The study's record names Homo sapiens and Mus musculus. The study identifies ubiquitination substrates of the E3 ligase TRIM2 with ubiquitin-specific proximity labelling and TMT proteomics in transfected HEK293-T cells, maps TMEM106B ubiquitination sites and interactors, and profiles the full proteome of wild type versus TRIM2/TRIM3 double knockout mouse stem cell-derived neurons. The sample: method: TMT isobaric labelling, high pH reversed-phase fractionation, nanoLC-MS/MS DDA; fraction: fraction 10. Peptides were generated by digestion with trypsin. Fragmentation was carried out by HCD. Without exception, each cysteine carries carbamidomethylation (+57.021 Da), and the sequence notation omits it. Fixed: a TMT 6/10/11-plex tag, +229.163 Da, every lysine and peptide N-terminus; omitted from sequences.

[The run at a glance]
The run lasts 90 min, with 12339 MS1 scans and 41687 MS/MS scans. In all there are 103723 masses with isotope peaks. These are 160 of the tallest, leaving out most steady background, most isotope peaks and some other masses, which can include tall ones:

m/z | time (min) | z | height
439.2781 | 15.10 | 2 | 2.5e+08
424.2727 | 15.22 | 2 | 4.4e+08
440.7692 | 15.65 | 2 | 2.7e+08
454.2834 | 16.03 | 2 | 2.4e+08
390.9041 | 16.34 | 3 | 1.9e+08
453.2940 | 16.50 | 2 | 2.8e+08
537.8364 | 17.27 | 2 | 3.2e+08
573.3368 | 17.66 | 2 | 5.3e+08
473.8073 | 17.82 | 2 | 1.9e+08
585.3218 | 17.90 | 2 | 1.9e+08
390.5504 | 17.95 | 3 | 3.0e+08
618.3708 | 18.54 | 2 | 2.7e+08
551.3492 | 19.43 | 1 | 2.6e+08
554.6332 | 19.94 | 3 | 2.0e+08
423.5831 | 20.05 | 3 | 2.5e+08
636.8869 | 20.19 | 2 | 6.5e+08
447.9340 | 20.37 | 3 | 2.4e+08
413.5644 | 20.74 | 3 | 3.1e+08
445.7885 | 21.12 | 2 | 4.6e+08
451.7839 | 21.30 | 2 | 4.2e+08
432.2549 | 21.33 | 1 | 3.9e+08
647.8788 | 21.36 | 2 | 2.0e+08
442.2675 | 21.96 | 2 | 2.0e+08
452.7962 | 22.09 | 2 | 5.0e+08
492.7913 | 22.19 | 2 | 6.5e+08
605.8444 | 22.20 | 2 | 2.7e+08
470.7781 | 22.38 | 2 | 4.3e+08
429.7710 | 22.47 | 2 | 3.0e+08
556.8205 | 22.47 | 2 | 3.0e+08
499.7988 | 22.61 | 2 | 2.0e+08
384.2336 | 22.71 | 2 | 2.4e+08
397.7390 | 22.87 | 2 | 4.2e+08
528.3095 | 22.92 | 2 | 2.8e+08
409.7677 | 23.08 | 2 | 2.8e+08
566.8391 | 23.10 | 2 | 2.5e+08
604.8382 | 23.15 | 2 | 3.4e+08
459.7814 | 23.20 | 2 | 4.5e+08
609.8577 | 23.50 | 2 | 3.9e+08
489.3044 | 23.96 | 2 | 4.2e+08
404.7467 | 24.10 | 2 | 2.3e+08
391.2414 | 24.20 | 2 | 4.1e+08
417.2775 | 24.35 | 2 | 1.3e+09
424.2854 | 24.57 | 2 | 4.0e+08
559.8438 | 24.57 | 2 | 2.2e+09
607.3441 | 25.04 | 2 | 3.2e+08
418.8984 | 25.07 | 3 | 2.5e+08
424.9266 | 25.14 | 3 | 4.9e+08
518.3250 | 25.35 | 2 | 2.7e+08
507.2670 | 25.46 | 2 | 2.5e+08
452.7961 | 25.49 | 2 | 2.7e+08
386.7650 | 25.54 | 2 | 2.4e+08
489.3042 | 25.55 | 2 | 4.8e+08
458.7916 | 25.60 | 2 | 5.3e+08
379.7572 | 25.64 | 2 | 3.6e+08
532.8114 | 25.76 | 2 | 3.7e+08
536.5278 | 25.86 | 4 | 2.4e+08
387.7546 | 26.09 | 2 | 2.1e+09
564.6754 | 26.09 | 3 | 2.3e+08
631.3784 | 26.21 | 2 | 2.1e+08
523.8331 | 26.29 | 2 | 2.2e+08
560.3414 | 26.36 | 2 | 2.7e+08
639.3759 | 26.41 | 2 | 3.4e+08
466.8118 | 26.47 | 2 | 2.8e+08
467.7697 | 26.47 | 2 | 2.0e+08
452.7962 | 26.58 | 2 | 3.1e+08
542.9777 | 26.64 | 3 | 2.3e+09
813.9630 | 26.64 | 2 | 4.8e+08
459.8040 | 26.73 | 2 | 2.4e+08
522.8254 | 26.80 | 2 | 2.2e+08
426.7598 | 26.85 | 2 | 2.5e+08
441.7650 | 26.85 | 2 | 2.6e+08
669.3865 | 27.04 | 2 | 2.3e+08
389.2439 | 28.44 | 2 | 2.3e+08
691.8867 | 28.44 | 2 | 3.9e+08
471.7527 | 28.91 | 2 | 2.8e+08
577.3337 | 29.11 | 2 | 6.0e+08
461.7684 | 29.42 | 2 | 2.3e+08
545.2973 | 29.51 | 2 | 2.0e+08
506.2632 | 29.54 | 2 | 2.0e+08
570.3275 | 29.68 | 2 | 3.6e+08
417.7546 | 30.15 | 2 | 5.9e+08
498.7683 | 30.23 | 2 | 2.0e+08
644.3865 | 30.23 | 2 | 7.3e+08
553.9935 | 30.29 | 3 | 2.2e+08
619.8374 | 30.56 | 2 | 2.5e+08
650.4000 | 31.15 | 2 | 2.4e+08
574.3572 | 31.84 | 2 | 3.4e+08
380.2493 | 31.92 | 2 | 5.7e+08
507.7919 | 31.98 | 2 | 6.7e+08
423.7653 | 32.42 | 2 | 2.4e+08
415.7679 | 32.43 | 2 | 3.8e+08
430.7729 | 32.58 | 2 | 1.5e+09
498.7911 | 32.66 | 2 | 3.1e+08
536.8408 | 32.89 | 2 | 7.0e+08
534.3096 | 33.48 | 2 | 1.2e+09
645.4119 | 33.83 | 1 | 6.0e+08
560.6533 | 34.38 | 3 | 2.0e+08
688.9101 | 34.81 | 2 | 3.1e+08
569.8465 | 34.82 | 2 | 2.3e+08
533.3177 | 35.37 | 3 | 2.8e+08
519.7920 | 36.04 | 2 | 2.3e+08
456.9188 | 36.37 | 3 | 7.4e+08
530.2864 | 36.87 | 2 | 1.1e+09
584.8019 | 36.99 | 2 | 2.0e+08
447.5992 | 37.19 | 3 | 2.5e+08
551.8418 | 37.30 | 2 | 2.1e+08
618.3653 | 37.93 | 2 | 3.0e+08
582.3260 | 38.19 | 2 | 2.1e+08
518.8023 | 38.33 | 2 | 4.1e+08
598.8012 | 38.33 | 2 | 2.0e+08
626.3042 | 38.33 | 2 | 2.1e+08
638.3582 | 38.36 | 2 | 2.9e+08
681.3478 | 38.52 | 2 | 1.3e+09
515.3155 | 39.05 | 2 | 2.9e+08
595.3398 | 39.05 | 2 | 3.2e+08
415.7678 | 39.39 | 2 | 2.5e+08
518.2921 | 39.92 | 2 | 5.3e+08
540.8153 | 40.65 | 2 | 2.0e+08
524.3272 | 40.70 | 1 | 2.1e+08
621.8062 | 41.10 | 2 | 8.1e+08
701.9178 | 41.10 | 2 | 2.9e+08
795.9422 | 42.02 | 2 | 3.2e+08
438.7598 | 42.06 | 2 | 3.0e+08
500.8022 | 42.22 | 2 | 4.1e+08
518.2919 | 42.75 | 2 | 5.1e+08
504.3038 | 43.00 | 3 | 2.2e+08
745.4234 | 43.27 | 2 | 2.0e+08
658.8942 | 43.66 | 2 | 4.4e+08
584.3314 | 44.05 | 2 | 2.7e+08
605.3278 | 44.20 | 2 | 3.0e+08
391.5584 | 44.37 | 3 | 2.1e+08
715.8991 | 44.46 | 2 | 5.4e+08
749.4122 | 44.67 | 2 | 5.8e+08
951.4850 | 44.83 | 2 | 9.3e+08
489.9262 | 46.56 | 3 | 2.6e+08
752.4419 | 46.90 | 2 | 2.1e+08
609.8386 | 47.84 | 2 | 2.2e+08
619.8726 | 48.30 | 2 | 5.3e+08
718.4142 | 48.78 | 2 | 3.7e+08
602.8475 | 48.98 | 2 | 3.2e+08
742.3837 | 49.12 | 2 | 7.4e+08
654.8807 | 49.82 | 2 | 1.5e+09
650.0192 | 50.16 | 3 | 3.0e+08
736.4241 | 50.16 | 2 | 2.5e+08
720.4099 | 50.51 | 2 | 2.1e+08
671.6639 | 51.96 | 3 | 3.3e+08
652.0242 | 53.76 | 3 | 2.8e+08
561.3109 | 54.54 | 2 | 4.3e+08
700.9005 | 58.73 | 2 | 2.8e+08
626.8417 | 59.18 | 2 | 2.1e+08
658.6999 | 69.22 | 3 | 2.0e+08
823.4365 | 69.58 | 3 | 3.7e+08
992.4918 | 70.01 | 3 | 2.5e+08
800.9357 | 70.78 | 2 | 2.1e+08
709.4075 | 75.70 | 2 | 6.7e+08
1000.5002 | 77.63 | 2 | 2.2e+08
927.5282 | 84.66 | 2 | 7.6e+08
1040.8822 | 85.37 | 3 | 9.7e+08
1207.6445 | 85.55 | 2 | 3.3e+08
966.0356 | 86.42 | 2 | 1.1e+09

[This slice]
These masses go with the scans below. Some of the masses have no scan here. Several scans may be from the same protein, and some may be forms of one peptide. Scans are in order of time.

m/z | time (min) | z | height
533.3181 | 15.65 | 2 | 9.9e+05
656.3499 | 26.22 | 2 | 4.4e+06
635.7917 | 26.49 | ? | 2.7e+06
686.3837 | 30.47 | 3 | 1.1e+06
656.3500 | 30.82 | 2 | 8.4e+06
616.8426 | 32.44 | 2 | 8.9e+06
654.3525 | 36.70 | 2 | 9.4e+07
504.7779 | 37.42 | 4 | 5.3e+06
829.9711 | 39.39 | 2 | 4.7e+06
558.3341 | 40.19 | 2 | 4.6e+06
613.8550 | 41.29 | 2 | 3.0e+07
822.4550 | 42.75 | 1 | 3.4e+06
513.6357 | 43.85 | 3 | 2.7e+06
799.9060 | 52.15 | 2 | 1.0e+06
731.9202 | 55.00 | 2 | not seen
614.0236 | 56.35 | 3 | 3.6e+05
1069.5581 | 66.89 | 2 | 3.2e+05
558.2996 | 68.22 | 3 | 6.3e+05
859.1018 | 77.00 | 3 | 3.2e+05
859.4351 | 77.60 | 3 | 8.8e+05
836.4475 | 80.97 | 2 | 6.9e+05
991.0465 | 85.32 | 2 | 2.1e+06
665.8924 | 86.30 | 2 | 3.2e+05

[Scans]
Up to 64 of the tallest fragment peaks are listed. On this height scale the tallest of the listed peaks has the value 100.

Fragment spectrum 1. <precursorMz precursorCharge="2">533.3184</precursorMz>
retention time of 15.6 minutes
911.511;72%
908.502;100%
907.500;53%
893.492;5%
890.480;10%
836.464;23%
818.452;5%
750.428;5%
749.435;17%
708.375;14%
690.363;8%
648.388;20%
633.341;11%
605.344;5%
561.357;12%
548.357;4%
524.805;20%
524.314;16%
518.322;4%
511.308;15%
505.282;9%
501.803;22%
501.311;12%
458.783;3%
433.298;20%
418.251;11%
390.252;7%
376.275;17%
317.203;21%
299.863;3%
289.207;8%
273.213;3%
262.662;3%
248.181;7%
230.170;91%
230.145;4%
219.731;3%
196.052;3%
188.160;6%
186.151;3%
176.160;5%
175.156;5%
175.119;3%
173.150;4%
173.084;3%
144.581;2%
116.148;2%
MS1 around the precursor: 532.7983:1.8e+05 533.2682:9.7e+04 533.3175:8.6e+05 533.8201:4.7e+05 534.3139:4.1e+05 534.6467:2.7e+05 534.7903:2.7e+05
Best candidate: STSAGGK (confidence 95%)
Annotation:
230.17,cleaved tag
317.20,b1
648.39,y5
433.30,y2
524.81,prec-NH3^2
749.44,y6
376.28,y1
524.31,prec-H2O^2
561.36,y4
633.34,b5
418.25,b2
505.28,b3
289.21,a1
690.36,b6
390.25,a2
605.34,a5

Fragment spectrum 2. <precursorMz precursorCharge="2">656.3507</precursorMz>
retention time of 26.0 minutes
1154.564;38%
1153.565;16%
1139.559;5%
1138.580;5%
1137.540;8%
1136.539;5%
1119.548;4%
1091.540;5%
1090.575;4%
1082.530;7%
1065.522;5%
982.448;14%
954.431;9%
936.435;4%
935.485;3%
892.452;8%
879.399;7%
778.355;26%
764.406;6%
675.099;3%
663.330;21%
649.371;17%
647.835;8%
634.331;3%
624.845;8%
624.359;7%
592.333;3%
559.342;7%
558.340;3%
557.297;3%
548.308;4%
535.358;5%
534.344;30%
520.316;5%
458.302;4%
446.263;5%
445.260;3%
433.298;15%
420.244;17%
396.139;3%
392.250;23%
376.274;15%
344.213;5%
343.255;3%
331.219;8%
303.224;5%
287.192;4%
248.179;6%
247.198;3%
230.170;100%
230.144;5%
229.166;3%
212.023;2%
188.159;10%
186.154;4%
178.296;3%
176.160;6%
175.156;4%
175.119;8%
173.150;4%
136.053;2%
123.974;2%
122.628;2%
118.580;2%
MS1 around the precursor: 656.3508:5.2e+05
Best candidate: W[Trp->Kynurenin]QDDTGK (confidence 90%)
Annotation:
230.17,cleaved tag
534.34,y3
778.36,b4
392.25,a1
663.33,b3
649.37,y4
420.24,b1
433.30,y2
376.27,y1
892.45,y6
647.84,prec-NH3^2
879.40,b5
764.41,y5
520.32,a2
548.31,b2
936.44,b6

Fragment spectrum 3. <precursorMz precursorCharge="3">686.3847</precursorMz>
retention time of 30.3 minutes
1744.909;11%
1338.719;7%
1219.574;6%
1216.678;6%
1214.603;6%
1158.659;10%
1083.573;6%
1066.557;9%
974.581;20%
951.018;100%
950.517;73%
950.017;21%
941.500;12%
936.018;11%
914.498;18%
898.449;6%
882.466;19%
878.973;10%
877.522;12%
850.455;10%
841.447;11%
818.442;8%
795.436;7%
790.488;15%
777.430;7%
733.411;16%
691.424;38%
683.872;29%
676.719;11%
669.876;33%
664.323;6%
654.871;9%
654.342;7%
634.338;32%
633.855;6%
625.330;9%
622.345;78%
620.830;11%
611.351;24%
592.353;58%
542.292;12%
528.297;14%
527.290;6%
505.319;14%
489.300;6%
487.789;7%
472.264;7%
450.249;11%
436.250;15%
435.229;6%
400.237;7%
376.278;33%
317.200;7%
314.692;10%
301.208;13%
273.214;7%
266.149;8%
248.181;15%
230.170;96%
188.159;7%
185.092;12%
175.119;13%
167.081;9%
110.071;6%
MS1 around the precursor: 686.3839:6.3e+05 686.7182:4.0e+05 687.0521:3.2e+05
Best candidate: AGGGRPSSPSPSVVSEK (confidence 99%)
Annotation:
230.17,cleaved tag
592.35,y3
691.42,y4
376.28,y1
634.34,b12^2
683.87,b13^2
611.35,b5-NH3
974.58,y7
882.47,b8-NH3
733.41,b14^2
790.49,y5
505.32,y2
301.21,b1
877.52,y6
542.29,b10^2
841.45,b16^2
450.25,b8^2
314.69,b5^2
878.97,y16^2
850.46,y15^2
1158.66,y9
625.33,b12-H2O^2
1066.56,b10-NH3
795.44,b7-NH3
472.26,b4
273.21,a1
487.79,y7^2
1083.57,b10

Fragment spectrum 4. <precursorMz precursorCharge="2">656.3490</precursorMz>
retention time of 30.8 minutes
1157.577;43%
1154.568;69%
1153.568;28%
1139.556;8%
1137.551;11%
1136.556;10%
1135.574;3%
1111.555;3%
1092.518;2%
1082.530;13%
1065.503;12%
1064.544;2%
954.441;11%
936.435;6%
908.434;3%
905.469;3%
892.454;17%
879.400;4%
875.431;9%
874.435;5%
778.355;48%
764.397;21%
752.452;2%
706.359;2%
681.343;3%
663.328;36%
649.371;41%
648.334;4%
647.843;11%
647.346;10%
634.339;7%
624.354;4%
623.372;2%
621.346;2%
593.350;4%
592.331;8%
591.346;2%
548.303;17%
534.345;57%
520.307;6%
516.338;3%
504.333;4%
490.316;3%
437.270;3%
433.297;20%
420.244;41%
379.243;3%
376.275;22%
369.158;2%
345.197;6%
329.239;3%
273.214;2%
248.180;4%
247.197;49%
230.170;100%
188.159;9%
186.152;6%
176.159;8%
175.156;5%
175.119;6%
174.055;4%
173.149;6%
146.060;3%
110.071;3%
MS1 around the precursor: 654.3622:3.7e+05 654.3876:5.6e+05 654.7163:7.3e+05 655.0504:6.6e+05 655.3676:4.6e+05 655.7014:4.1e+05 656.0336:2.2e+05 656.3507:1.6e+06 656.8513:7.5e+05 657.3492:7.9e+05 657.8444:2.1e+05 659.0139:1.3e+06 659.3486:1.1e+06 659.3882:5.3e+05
Same precursor as scan 2, but 5 min later. The peaks in common include that scan's b4, b5, y1, y2, y3, y4, y5 and y6.
Best candidate: W[Trp->Kynurenin]QDDTGK (confidence 90%)
Annotation:
230.17,cleaved tag
534.35,y3
778.36,b4
420.24,b1
649.37,y4
663.33,b3
376.28,y1
764.40,y5
433.30,y2
548.30,b2
892.45,y6
647.84,prec-NH3^2
647.35,prec-H2O^2
875.43,y6-NH3
520.31,a2
879.40,b5
516.34,y3-H2O

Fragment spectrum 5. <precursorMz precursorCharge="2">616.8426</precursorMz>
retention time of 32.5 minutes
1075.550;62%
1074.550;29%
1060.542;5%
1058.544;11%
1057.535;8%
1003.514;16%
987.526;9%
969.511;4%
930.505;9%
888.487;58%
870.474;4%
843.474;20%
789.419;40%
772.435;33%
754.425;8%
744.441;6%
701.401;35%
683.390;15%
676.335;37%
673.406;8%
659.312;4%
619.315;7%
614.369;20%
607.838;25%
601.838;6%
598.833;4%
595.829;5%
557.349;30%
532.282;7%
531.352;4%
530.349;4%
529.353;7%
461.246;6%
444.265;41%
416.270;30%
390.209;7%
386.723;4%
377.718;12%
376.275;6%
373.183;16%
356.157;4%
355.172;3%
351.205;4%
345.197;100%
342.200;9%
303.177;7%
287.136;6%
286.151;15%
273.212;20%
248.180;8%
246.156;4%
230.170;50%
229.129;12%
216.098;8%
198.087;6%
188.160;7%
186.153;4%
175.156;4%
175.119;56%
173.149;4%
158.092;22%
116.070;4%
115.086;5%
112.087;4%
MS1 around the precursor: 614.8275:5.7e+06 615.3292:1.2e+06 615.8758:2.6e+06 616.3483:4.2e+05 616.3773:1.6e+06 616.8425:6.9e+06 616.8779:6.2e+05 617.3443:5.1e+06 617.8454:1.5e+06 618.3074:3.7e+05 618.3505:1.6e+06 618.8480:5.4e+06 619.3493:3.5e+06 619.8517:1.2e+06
Best candidate: DVLGSAASGAR (confidence 99%)
Annotation:
345.20,b1
888.49,y10
175.12,y1
230.17,cleaved tag
444.27,b2
789.42,y9
676.34,y8
701.40,b5
772.44,b6
557.35,b3
416.27,a2
607.84,prec-H2O^2
158.09,y1-NH3
843.47,b7
614.37,b4
373.18,y4-NH3
683.39,b5-H2O
286.15,y3-NH3
229.13,y2-NH3
930.51,b8
987.53,b9
754.43,b6-H2O
216.10,int(GSA)
673.41,a5
529.35,a3
303.18,y3
532.28,y6
390.21,y4
619.32,y7
744.44,a6
198.09,int(GSA-H2O)
461.25,y5
287.14,int(GSAA)
112.09,imm(R-NH3)
969.51,b9-H2O
870.47,y10-H2O
246.16,y2
659.31,y8-NH3

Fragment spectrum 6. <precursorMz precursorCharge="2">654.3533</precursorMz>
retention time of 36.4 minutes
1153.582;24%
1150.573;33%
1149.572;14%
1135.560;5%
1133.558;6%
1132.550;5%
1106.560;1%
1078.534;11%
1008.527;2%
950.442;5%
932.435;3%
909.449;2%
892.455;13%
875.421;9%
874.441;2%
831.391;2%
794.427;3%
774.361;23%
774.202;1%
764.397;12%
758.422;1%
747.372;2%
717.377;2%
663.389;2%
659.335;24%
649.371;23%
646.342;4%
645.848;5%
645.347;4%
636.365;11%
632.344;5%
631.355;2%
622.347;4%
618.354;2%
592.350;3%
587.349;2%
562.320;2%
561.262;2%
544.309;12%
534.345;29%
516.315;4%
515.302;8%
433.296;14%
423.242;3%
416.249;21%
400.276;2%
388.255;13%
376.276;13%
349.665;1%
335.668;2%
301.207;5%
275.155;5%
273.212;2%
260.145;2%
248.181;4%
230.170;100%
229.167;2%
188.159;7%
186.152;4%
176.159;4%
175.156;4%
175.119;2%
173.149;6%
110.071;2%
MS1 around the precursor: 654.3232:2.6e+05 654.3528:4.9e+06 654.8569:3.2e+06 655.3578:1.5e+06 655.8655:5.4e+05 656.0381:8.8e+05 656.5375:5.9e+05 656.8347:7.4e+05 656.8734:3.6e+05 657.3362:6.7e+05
Against scan 4, this peptide measures about 3.99 Da lighter. Shared peaks include that scan's y1, y2, y3, y4, y5 and y6. Moved by the same mass: that scan's b1 to 416.25, b2 to 544.31, b3 to 659.34, b4 to 774.36.
Best candidate: WQDDTGK (confidence 99%)
Annotation:
230.17,cleaved tag
534.35,y3
659.34,b3
774.36,b4
649.37,y4
416.25,b1
433.30,y2
892.46,y6
376.28,y1
388.26,a1
764.40,y5
544.31,b2
645.85,prec-H2O^2 iso1
632.34,y4-NH3
645.35,prec-H2O^2
516.32,a2
932.44,b6
631.36,y4-H2O
874.44,y6-H2O
747.37,y5-NH3
Probable second peptide in the scan: AVDMASEK/2 at m/z 654.86, with b2 400.28, b3 515.30, y3 592.35, b4 646.34, y4 663.39, b5 717.38, y5 794.43, y6 909.45, y7 1008.53

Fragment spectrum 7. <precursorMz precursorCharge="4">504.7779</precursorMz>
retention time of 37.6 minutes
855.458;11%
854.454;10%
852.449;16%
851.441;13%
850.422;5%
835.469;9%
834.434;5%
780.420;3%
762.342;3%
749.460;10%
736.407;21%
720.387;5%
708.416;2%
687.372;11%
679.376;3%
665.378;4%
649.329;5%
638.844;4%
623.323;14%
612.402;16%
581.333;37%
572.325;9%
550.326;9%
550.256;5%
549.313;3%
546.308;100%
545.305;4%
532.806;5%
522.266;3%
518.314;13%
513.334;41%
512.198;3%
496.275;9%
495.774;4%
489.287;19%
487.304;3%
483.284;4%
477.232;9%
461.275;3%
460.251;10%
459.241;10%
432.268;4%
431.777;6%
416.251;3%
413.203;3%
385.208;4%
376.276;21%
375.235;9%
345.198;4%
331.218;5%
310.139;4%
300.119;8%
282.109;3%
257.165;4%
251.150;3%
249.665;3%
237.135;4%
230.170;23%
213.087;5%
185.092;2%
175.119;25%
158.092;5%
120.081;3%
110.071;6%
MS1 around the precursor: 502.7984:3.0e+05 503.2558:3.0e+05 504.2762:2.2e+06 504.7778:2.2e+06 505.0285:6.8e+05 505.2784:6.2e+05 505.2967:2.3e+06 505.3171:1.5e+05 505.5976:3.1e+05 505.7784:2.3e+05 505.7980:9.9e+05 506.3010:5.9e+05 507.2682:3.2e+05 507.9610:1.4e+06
Best candidate: TTGGPPDPSDIHVHK (confidence 99%)
Annotation:
546.31,b4
513.33,y2
581.33,y8^2
230.17,cleaved tag
376.28,y1
489.29,b3
612.40,y3
518.31,a4
687.37,y10^2
749.46,y4
375.24,y4^2
572.33,y8-H2O^2
300.12,int(DPS)
431.78,y5^2
110.07,imm(H)
649.33,int(PSDIHV)
532.81,y7^2
213.09,int(PD)
834.43,y14-H2O^2
331.22,b1
432.27,b2
310.14,int(PPD)
638.84,y9^2
237.14,int(HV)
413.20,int(PSDI)
282.11,int(DPS-H2O)
512.20,int(PDPSD)
251.15,int(IH)
185.09,int(PS)

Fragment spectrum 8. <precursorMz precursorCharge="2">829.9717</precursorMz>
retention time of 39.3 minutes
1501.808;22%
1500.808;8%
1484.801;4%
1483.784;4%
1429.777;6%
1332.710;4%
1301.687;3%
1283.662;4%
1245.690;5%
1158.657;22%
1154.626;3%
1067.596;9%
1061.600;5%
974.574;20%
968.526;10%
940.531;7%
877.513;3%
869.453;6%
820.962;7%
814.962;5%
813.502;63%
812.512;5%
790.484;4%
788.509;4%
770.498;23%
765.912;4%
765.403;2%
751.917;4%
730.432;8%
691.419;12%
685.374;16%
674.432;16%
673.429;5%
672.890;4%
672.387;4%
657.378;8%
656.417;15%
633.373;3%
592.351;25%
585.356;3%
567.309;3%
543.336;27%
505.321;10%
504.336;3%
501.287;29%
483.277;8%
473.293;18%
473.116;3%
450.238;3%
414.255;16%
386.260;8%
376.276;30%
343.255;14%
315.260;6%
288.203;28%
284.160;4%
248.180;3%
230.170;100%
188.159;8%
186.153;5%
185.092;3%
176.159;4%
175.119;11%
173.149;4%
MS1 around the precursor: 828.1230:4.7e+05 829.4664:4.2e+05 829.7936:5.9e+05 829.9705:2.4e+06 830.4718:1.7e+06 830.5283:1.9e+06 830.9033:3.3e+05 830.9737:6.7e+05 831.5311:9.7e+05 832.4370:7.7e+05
Compared with scan 3, this peptide measures about 398.20 Da lighter. The peaks in common include scan 3's y1, y2, y3, y4, y5, y6, y7 and y9. Moved by the same mass: that scan's b10 to 685.37 (b5 here).
Best candidate: PSSPSPSVVSEK (confidence 99%)
Annotation:
230.17,cleaved tag
376.28,y1
501.29,b3
592.35,y3
1158.66,y9
974.57,y7
473.29,a3
414.26,b2
685.37,b5
691.42,y4
968.53,b8
505.32,y2
1067.60,b9
483.28,b3-H2O
657.38,a5
386.26,a2
940.53,a8
820.96,prec-H2O^2
869.45,b7
1245.69,y10
1061.60,y8
284.16,int(PSV)
1332.71,y11
1283.66,b11
790.48,y5
877.51,y6
1154.63,b10

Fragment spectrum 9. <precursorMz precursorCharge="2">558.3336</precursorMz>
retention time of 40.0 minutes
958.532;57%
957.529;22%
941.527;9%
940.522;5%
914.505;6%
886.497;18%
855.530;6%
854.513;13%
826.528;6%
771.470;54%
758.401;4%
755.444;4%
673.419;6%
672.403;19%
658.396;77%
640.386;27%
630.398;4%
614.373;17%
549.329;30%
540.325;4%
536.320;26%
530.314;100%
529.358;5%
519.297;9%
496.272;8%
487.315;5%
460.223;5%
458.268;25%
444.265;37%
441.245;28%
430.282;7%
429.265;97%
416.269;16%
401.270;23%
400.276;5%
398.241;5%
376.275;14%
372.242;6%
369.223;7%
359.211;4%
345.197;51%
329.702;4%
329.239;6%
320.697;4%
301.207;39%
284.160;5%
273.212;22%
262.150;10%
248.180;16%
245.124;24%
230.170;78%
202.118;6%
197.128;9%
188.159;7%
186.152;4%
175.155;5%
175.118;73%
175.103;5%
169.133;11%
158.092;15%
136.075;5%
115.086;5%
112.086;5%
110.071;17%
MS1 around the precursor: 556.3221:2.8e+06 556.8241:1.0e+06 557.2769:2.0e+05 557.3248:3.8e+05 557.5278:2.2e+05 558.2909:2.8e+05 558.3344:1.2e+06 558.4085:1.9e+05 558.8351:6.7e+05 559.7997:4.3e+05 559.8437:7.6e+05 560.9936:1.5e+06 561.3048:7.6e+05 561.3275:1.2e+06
Best candidate: DVLTPVSR (confidence 98%)
Annotation:
230.17,cleaved tag
658.40,b4
175.12,y1
771.47,y7
345.20,b1
444.27,b2
549.33,prec-H2O^2
441.25,y4-NH3
640.39,b4-H2O
458.27,y4
245.12,y2-NH3
672.40,y6
416.27,a2
158.09,y1-NH3
854.51,b6
169.13,int(PV-CO)
262.15,y2
197.13,int(PV)
112.09,imm(R-NH3)
284.16,int(PVS)
529.36,a3
755.44,b5
630.40,a4

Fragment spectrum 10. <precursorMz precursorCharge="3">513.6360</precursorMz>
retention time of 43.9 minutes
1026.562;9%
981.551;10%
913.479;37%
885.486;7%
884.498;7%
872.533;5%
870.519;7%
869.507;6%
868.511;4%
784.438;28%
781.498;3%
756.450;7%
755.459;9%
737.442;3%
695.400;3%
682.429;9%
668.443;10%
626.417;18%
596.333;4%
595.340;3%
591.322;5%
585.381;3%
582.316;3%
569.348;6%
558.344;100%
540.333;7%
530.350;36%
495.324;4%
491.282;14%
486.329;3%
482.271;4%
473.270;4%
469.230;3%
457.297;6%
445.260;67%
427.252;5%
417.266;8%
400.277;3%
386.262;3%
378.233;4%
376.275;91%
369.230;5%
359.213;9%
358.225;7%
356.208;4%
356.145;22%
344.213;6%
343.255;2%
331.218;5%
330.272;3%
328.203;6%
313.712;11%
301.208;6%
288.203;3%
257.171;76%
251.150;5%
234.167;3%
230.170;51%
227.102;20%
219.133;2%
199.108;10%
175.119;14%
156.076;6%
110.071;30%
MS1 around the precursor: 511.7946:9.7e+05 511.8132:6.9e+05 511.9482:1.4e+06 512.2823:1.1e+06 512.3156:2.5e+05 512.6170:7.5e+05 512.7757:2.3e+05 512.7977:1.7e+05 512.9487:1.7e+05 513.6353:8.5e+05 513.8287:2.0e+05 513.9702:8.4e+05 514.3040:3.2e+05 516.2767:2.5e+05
Best candidate: AGSIPEELHK (confidence 99%)
Annotation:
558.34,b4
376.28,y1
257.17,y2^2
445.26,b3
230.17,cleaved tag
913.48,b7
530.35,a4
110.07,imm(H)
784.44,b6
356.15,int(PEE)
227.10,int(PE)
626.42,y3
491.28,y6^2
313.71,y3^2
981.55,y6
199.11,int(PE-CO)
755.46,y4
1026.56,b8
417.27,a3
358.23,b2
885.49,a7
884.50,y5
540.33,b4-H2O
301.21,b1
251.15,int(LH)
427.25,b3-H2O
369.23,y4-H2O^2
495.32,y2-H2O
378.23,y4^2
482.27,y6-H2O^2
469.23,int(IPEE)
737.44,y4-H2O
582.32,b9^2

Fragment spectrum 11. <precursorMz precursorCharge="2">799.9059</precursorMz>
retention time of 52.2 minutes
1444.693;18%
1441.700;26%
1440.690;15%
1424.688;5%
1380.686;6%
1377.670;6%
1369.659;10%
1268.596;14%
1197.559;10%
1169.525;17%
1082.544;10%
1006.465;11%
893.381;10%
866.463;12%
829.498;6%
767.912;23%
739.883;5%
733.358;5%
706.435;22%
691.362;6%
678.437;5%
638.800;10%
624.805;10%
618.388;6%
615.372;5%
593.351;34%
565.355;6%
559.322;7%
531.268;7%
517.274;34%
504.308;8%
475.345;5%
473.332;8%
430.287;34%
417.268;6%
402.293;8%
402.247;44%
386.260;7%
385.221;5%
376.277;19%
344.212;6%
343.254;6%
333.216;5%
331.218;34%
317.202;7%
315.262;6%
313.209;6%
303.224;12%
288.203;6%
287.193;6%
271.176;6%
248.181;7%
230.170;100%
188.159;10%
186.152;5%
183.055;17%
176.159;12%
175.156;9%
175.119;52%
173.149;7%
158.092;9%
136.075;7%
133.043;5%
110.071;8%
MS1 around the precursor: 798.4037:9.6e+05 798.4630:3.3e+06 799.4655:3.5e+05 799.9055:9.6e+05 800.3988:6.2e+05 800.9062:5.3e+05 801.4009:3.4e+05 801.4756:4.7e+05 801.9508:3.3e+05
Best candidate: TVYLCTDDNLR (confidence 99%)
Annotation:
230.17,cleaved tag
175.12,y1
402.25,y3
593.35,b3
517.27,y4
430.29,b2
331.22,b1
706.44,b4
1169.53,y9
1268.60,y10
303.22,a1
866.46,b5
1006.47,y8
1197.56,b8
1082.54,b7
893.38,y7
158.09,y1-NH3
402.29,a2
136.08,imm(Y)
288.20,y2
565.36,a3
271.18,y2-NH3
385.22,y3-NH3
133.04,imm(C(cam))
1424.69,b10
678.44,a4

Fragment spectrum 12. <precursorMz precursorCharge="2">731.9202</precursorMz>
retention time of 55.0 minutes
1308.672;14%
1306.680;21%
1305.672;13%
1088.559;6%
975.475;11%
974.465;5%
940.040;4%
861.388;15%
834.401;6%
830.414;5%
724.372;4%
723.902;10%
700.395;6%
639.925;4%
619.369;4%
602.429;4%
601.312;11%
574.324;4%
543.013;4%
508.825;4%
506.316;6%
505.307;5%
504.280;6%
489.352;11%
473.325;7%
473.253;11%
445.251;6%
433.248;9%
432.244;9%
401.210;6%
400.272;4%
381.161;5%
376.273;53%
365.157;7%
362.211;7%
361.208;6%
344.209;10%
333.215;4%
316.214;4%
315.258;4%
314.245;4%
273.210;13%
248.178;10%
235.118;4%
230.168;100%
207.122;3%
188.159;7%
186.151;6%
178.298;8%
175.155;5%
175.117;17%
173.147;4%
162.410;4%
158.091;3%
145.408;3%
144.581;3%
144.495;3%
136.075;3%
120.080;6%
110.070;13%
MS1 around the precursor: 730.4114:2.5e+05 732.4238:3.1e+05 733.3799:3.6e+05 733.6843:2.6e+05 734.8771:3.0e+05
Best candidate: NEQMELIK (confidence 95%)
Annotation:
230.17,cleaved tag
376.27,y1
861.39,b5
489.35,y2
473.25,b2
601.31,b3
344.21,b1
445.25,a2
974.47,b6
602.43,y3
316.21,a1

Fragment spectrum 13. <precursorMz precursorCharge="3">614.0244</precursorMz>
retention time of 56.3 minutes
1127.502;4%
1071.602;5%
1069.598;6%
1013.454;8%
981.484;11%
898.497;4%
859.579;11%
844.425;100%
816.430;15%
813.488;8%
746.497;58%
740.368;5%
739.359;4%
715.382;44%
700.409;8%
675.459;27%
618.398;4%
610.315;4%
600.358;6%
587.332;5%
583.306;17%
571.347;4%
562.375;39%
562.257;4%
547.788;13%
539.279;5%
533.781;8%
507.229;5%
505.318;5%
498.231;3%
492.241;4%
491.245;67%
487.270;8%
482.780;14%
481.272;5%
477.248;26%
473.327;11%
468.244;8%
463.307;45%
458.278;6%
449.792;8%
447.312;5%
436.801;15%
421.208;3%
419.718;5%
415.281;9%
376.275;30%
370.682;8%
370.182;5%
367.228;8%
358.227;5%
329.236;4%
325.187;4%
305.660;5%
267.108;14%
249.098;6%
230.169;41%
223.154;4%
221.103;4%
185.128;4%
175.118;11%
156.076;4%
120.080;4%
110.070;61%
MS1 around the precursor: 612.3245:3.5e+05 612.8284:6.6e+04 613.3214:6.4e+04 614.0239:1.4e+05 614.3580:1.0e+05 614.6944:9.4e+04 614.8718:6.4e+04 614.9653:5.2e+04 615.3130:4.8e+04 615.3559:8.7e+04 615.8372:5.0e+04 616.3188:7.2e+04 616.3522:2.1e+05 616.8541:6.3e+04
Best candidate: QELDEHIAIVSK (confidence 99%)
Annotation:
844.43,b5
491.25,b6^2
110.07,imm(H)
746.50,y5
463.31,y2
715.38,b4
230.17,cleaved tag
562.38,y3
376.28,y1
675.46,y4
583.31,b8^2
816.43,a5
267.11,int(EH)
547.79,b7^2
859.58,y6
981.48,b6
487.27,b2
249.10,int(EH-H2O)
600.36,b3
539.28,b7-NH3^2
358.23,b1
185.13,int(IA)
223.15,y2-H2O^2

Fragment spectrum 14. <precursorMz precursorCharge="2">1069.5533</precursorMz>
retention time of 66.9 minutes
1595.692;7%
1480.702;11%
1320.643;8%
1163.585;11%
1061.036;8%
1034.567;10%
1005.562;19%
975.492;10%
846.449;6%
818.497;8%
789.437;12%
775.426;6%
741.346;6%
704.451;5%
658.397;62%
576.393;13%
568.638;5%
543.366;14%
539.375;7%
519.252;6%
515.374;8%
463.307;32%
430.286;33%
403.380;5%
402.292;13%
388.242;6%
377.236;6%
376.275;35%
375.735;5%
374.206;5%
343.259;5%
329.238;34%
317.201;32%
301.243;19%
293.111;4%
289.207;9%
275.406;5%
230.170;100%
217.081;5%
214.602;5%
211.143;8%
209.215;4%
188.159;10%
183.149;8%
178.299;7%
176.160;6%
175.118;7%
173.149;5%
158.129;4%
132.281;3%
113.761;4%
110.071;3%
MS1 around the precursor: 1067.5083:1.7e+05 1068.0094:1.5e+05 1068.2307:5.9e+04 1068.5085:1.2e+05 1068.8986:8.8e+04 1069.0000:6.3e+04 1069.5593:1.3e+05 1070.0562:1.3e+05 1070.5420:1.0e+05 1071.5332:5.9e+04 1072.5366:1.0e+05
Best candidate: SIIDMGEESENQLSK (confidence 99%)
Annotation:
230.17,cleaved tag
658.40,b4
376.28,y1
430.29,b2
463.31,y2
317.20,b1
543.37,b3
576.39,y3
402.29,a2
789.44,b5
1480.70,y11
975.49,b7
1034.57,y7
289.21,a1
515.37,a3
818.50,y5
1061.04,prec-NH3^2
846.45,b6
704.45,y4
217.08,int(ES)

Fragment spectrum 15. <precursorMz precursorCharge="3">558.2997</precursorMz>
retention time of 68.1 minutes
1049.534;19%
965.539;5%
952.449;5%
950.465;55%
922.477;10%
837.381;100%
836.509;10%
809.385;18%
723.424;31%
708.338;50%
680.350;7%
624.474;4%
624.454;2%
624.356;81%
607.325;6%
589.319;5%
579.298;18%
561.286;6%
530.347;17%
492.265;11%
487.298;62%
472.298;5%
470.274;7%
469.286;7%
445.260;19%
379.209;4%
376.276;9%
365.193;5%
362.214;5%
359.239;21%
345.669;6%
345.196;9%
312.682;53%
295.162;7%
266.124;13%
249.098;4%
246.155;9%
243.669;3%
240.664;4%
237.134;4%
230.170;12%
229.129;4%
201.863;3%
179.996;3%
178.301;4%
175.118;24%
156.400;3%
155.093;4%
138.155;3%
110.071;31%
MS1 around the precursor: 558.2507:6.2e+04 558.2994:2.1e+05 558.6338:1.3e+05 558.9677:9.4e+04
Best candidate: DFSEELVHQLAR (confidence 99%)
Annotation:
837.38,b5
624.36,y5
487.30,y4
950.47,b6
312.68,y5^2
708.34,b4
110.07,imm(H)
723.42,y6
175.12,y1
359.24,y3
1049.53,b7
809.39,a5
579.30,b3
266.12,int(HQ)
230.17,cleaved tag
492.27,b2
836.51,y7
246.16,y2
345.20,b1
470.27,y4-NH3
469.29,y4-H2O
561.29,b3-H2O
607.33,y5-NH3
362.21,y6^2
365.19,int(VHQ)
237.13,int(VH)
229.13,y2-NH3
379.21,int(HQL)

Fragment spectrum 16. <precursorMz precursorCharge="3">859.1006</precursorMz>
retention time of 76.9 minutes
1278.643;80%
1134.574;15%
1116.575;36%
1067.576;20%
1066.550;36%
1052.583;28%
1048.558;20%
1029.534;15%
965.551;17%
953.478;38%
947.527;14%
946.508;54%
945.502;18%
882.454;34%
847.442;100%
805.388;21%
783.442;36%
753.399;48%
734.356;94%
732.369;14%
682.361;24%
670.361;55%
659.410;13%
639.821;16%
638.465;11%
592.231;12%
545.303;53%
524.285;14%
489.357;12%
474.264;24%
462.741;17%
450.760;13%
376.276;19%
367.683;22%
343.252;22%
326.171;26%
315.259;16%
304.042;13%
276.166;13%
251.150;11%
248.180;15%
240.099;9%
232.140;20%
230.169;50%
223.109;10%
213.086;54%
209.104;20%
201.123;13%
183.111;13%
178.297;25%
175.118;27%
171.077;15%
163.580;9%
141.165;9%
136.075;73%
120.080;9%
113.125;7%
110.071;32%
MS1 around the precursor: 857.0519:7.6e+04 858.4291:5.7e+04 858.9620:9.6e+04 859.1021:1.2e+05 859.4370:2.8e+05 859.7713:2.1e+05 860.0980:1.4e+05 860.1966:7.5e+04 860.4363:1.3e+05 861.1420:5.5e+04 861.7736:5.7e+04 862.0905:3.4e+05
Best candidate: IM[Oxidation]EDLVTSYPDLAEAHALEGR (confidence 99%)
Annotation:
847.44,b5
734.36,b4
1278.64,y12
136.08,imm(Y)
670.36,b4-CH4SO
213.09,int(PD)
946.51,b6
545.30,y5
230.17,cleaved tag
753.40,y7
953.48,y9
1116.58,b8-H2O
783.44,b5-CH4SO
1066.55,y10
110.07,imm(H)
175.12,y1
326.17,int(PDL)
474.26,y4
682.36,y6
343.25,b1
209.10,int(AH)
232.14,y2
1048.56,y10-H2O
315.26,a1
639.82,y12^2
1134.57,b8
1029.53,b7-H2O
201.12,int(VT)
183.11,int(VT-H2O)

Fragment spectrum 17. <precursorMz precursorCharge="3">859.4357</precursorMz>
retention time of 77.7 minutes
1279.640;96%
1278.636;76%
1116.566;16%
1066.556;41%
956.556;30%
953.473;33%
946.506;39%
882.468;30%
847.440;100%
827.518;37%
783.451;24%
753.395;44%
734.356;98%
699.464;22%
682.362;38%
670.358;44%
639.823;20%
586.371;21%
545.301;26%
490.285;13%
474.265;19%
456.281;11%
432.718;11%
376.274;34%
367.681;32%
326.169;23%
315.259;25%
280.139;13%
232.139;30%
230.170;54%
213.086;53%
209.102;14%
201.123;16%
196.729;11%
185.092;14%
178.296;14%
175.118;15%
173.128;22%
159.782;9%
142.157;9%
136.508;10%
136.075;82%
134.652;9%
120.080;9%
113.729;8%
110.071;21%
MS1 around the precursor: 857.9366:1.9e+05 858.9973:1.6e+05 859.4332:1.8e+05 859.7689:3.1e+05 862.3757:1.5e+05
Best candidate: IM[Oxidation]EDLVTSYPDLAEAHALEGR via the M+1 peak (confidence 99%)
Annotation:
847.44,b5
734.36,b4
1279.64,b9-H2O
136.08,imm(Y)
1278.64,y12
230.17,cleaved tag
213.09,int(PD)
753.40,y7
670.36,b4-CH4SO
1066.56,y10
946.51,b6
682.36,y6
953.47,y9
232.14,y2
545.30,y5
315.26,a1
326.17,int(PDL)
173.13,int(VT-CO)
110.07,imm(H)
639.82,y12^2
474.27,y4
1116.57,b8-H2O
201.12,int(VT)
175.12,y1
185.09,int(PD-CO)
209.10,int(AH)
490.29,b2
280.14,int(AHA)
432.72,y8-H2O^2

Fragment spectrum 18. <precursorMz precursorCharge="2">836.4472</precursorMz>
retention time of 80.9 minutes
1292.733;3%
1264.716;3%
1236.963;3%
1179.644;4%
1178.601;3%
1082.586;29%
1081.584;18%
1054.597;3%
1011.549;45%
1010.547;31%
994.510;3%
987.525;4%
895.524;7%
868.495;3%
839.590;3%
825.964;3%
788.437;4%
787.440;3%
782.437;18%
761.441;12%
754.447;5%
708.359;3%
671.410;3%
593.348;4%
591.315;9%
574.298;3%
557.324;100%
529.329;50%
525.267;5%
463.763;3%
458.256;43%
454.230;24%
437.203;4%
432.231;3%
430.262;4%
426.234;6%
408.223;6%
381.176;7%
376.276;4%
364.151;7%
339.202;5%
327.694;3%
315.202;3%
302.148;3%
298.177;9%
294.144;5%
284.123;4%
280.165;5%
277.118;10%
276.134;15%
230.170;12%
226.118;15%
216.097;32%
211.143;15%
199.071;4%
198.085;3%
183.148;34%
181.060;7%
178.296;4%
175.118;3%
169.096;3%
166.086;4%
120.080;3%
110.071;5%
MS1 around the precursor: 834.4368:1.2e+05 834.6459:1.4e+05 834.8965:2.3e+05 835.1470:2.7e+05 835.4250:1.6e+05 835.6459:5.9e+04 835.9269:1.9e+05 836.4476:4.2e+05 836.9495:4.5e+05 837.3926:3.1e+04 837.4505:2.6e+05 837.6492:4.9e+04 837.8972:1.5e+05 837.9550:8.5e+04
Best candidate: GGNVPQLDAPISQF (confidence 99%)
Annotation:
557.32,b4
529.33,a4
458.26,b3
1010.55,b8
454.23,int(PQLD)
782.44,b6
1081.58,b9
276.13,y2-H2O
230.17,cleaved tag
277.12,y2-NH3
298.18,int(PIS)
591.32,y5
895.52,b7
364.15,y3-NH3
381.18,y3
426.23,int(PISQ)
280.17,int(PIS-H2O)
525.27,int(PQLDA)
294.14,y2
339.20,int(PQL)
430.26,a3
166.09,y1
284.12,int(DAP)
120.08,imm(F)

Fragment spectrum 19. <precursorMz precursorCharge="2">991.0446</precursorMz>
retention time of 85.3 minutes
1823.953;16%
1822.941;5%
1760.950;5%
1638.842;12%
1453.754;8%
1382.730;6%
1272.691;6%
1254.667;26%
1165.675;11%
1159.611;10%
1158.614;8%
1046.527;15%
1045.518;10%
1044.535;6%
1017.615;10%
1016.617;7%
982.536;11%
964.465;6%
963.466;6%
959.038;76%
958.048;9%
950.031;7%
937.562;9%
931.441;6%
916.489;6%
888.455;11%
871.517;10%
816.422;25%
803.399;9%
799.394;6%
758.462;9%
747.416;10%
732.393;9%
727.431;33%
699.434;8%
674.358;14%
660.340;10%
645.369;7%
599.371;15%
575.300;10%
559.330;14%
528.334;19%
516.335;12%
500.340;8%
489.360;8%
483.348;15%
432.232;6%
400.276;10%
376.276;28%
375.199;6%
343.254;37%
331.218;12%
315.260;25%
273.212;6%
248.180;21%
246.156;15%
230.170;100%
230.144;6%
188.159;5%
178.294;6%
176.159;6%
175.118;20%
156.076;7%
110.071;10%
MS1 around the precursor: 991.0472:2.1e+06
Best candidate: unknown

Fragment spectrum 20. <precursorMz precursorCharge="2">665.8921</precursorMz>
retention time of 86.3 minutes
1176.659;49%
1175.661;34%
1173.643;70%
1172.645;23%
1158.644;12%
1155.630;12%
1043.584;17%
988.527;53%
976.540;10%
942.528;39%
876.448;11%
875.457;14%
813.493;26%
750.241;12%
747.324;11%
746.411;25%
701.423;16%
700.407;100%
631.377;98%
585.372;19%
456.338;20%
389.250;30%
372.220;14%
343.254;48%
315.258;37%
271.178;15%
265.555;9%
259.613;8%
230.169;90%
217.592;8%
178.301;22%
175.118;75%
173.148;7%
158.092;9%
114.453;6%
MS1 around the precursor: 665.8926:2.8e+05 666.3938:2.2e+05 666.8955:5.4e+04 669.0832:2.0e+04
Best candidate: ILEDLETLR (confidence 99%)
Annotation:
700.41,b4
631.38,y5
230.17,cleaved tag
175.12,y1
988.53,y8
343.25,b1
942.53,b6
315.26,a1
389.25,y3
813.49,b5
746.41,y6
456.34,b2
585.37,b3
1043.58,b7
271.18,y2-NH3
372.22,y3-NH3
875.46,y7
158.09,y1-NH3

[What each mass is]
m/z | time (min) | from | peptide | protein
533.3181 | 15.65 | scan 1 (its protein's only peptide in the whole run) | STSAGGK | BCOR (rests on one peptide)
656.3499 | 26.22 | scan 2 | W[Trp->Kynurenin]QDDTGK | Rpl3
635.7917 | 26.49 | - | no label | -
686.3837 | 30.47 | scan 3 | AGGGRPSSPSPSVVSEK | Cadps
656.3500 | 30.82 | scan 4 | W[Trp->Kynurenin]QDDTGK | Rpl3
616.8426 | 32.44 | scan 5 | DVLGSAASGAR | Cadps
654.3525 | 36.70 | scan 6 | WQDDTGK | Rpl3
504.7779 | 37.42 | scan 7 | TTGGPPDPSDIHVHK | Cops6
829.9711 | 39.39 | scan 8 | PSSPSPSVVSEK | Cadps
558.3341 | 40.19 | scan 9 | DVLTPVSR | Fto
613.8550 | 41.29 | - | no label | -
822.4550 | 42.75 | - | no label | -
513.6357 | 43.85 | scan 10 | AGSIPEELHK | Fto
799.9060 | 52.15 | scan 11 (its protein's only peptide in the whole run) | TVYLCTDDNLR | Adgrb3 (rests on one peptide)
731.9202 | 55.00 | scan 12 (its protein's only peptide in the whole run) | NEQMELIK | Ust (rests on one peptide)
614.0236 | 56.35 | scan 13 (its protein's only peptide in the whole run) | QELDEHIAIVSK | Setx (rests on one peptide)
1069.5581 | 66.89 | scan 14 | SIIDMGEESENQLSK | Cadps
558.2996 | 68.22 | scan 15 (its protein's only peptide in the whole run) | DFSEELVHQLAR | Fez1 (rests on one peptide)
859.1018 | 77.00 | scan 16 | IM[Oxidation]EDLVTSYPDLAEAHALEGR | Skic3
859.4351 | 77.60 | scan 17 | IM[Oxidation]EDLVTSYPDLAEAHALEGR via the M+1 peak | Skic3
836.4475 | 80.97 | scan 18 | GGNVPQLDAPISQF | Cadps
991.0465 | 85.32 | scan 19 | no label | -
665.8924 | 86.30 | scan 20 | ILEDLETLR | Arcn1

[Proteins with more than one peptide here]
- Scans 3, 5, 8, 14 and 18: 5 peptides of Calcium-dependent secretion activator 1 (Cadps, Q80TJ1). These scans cover residues 22-32, 82-98, 375-389 and 640-653 of its 1355 residues.
- Scans 9 and 10: 2 peptides of Alpha-ketoglutarate-dependent dioxygenase FTO (Fto, Q8BGW1). These scans cover residues 54-63 and 89-96 of its 502 residues.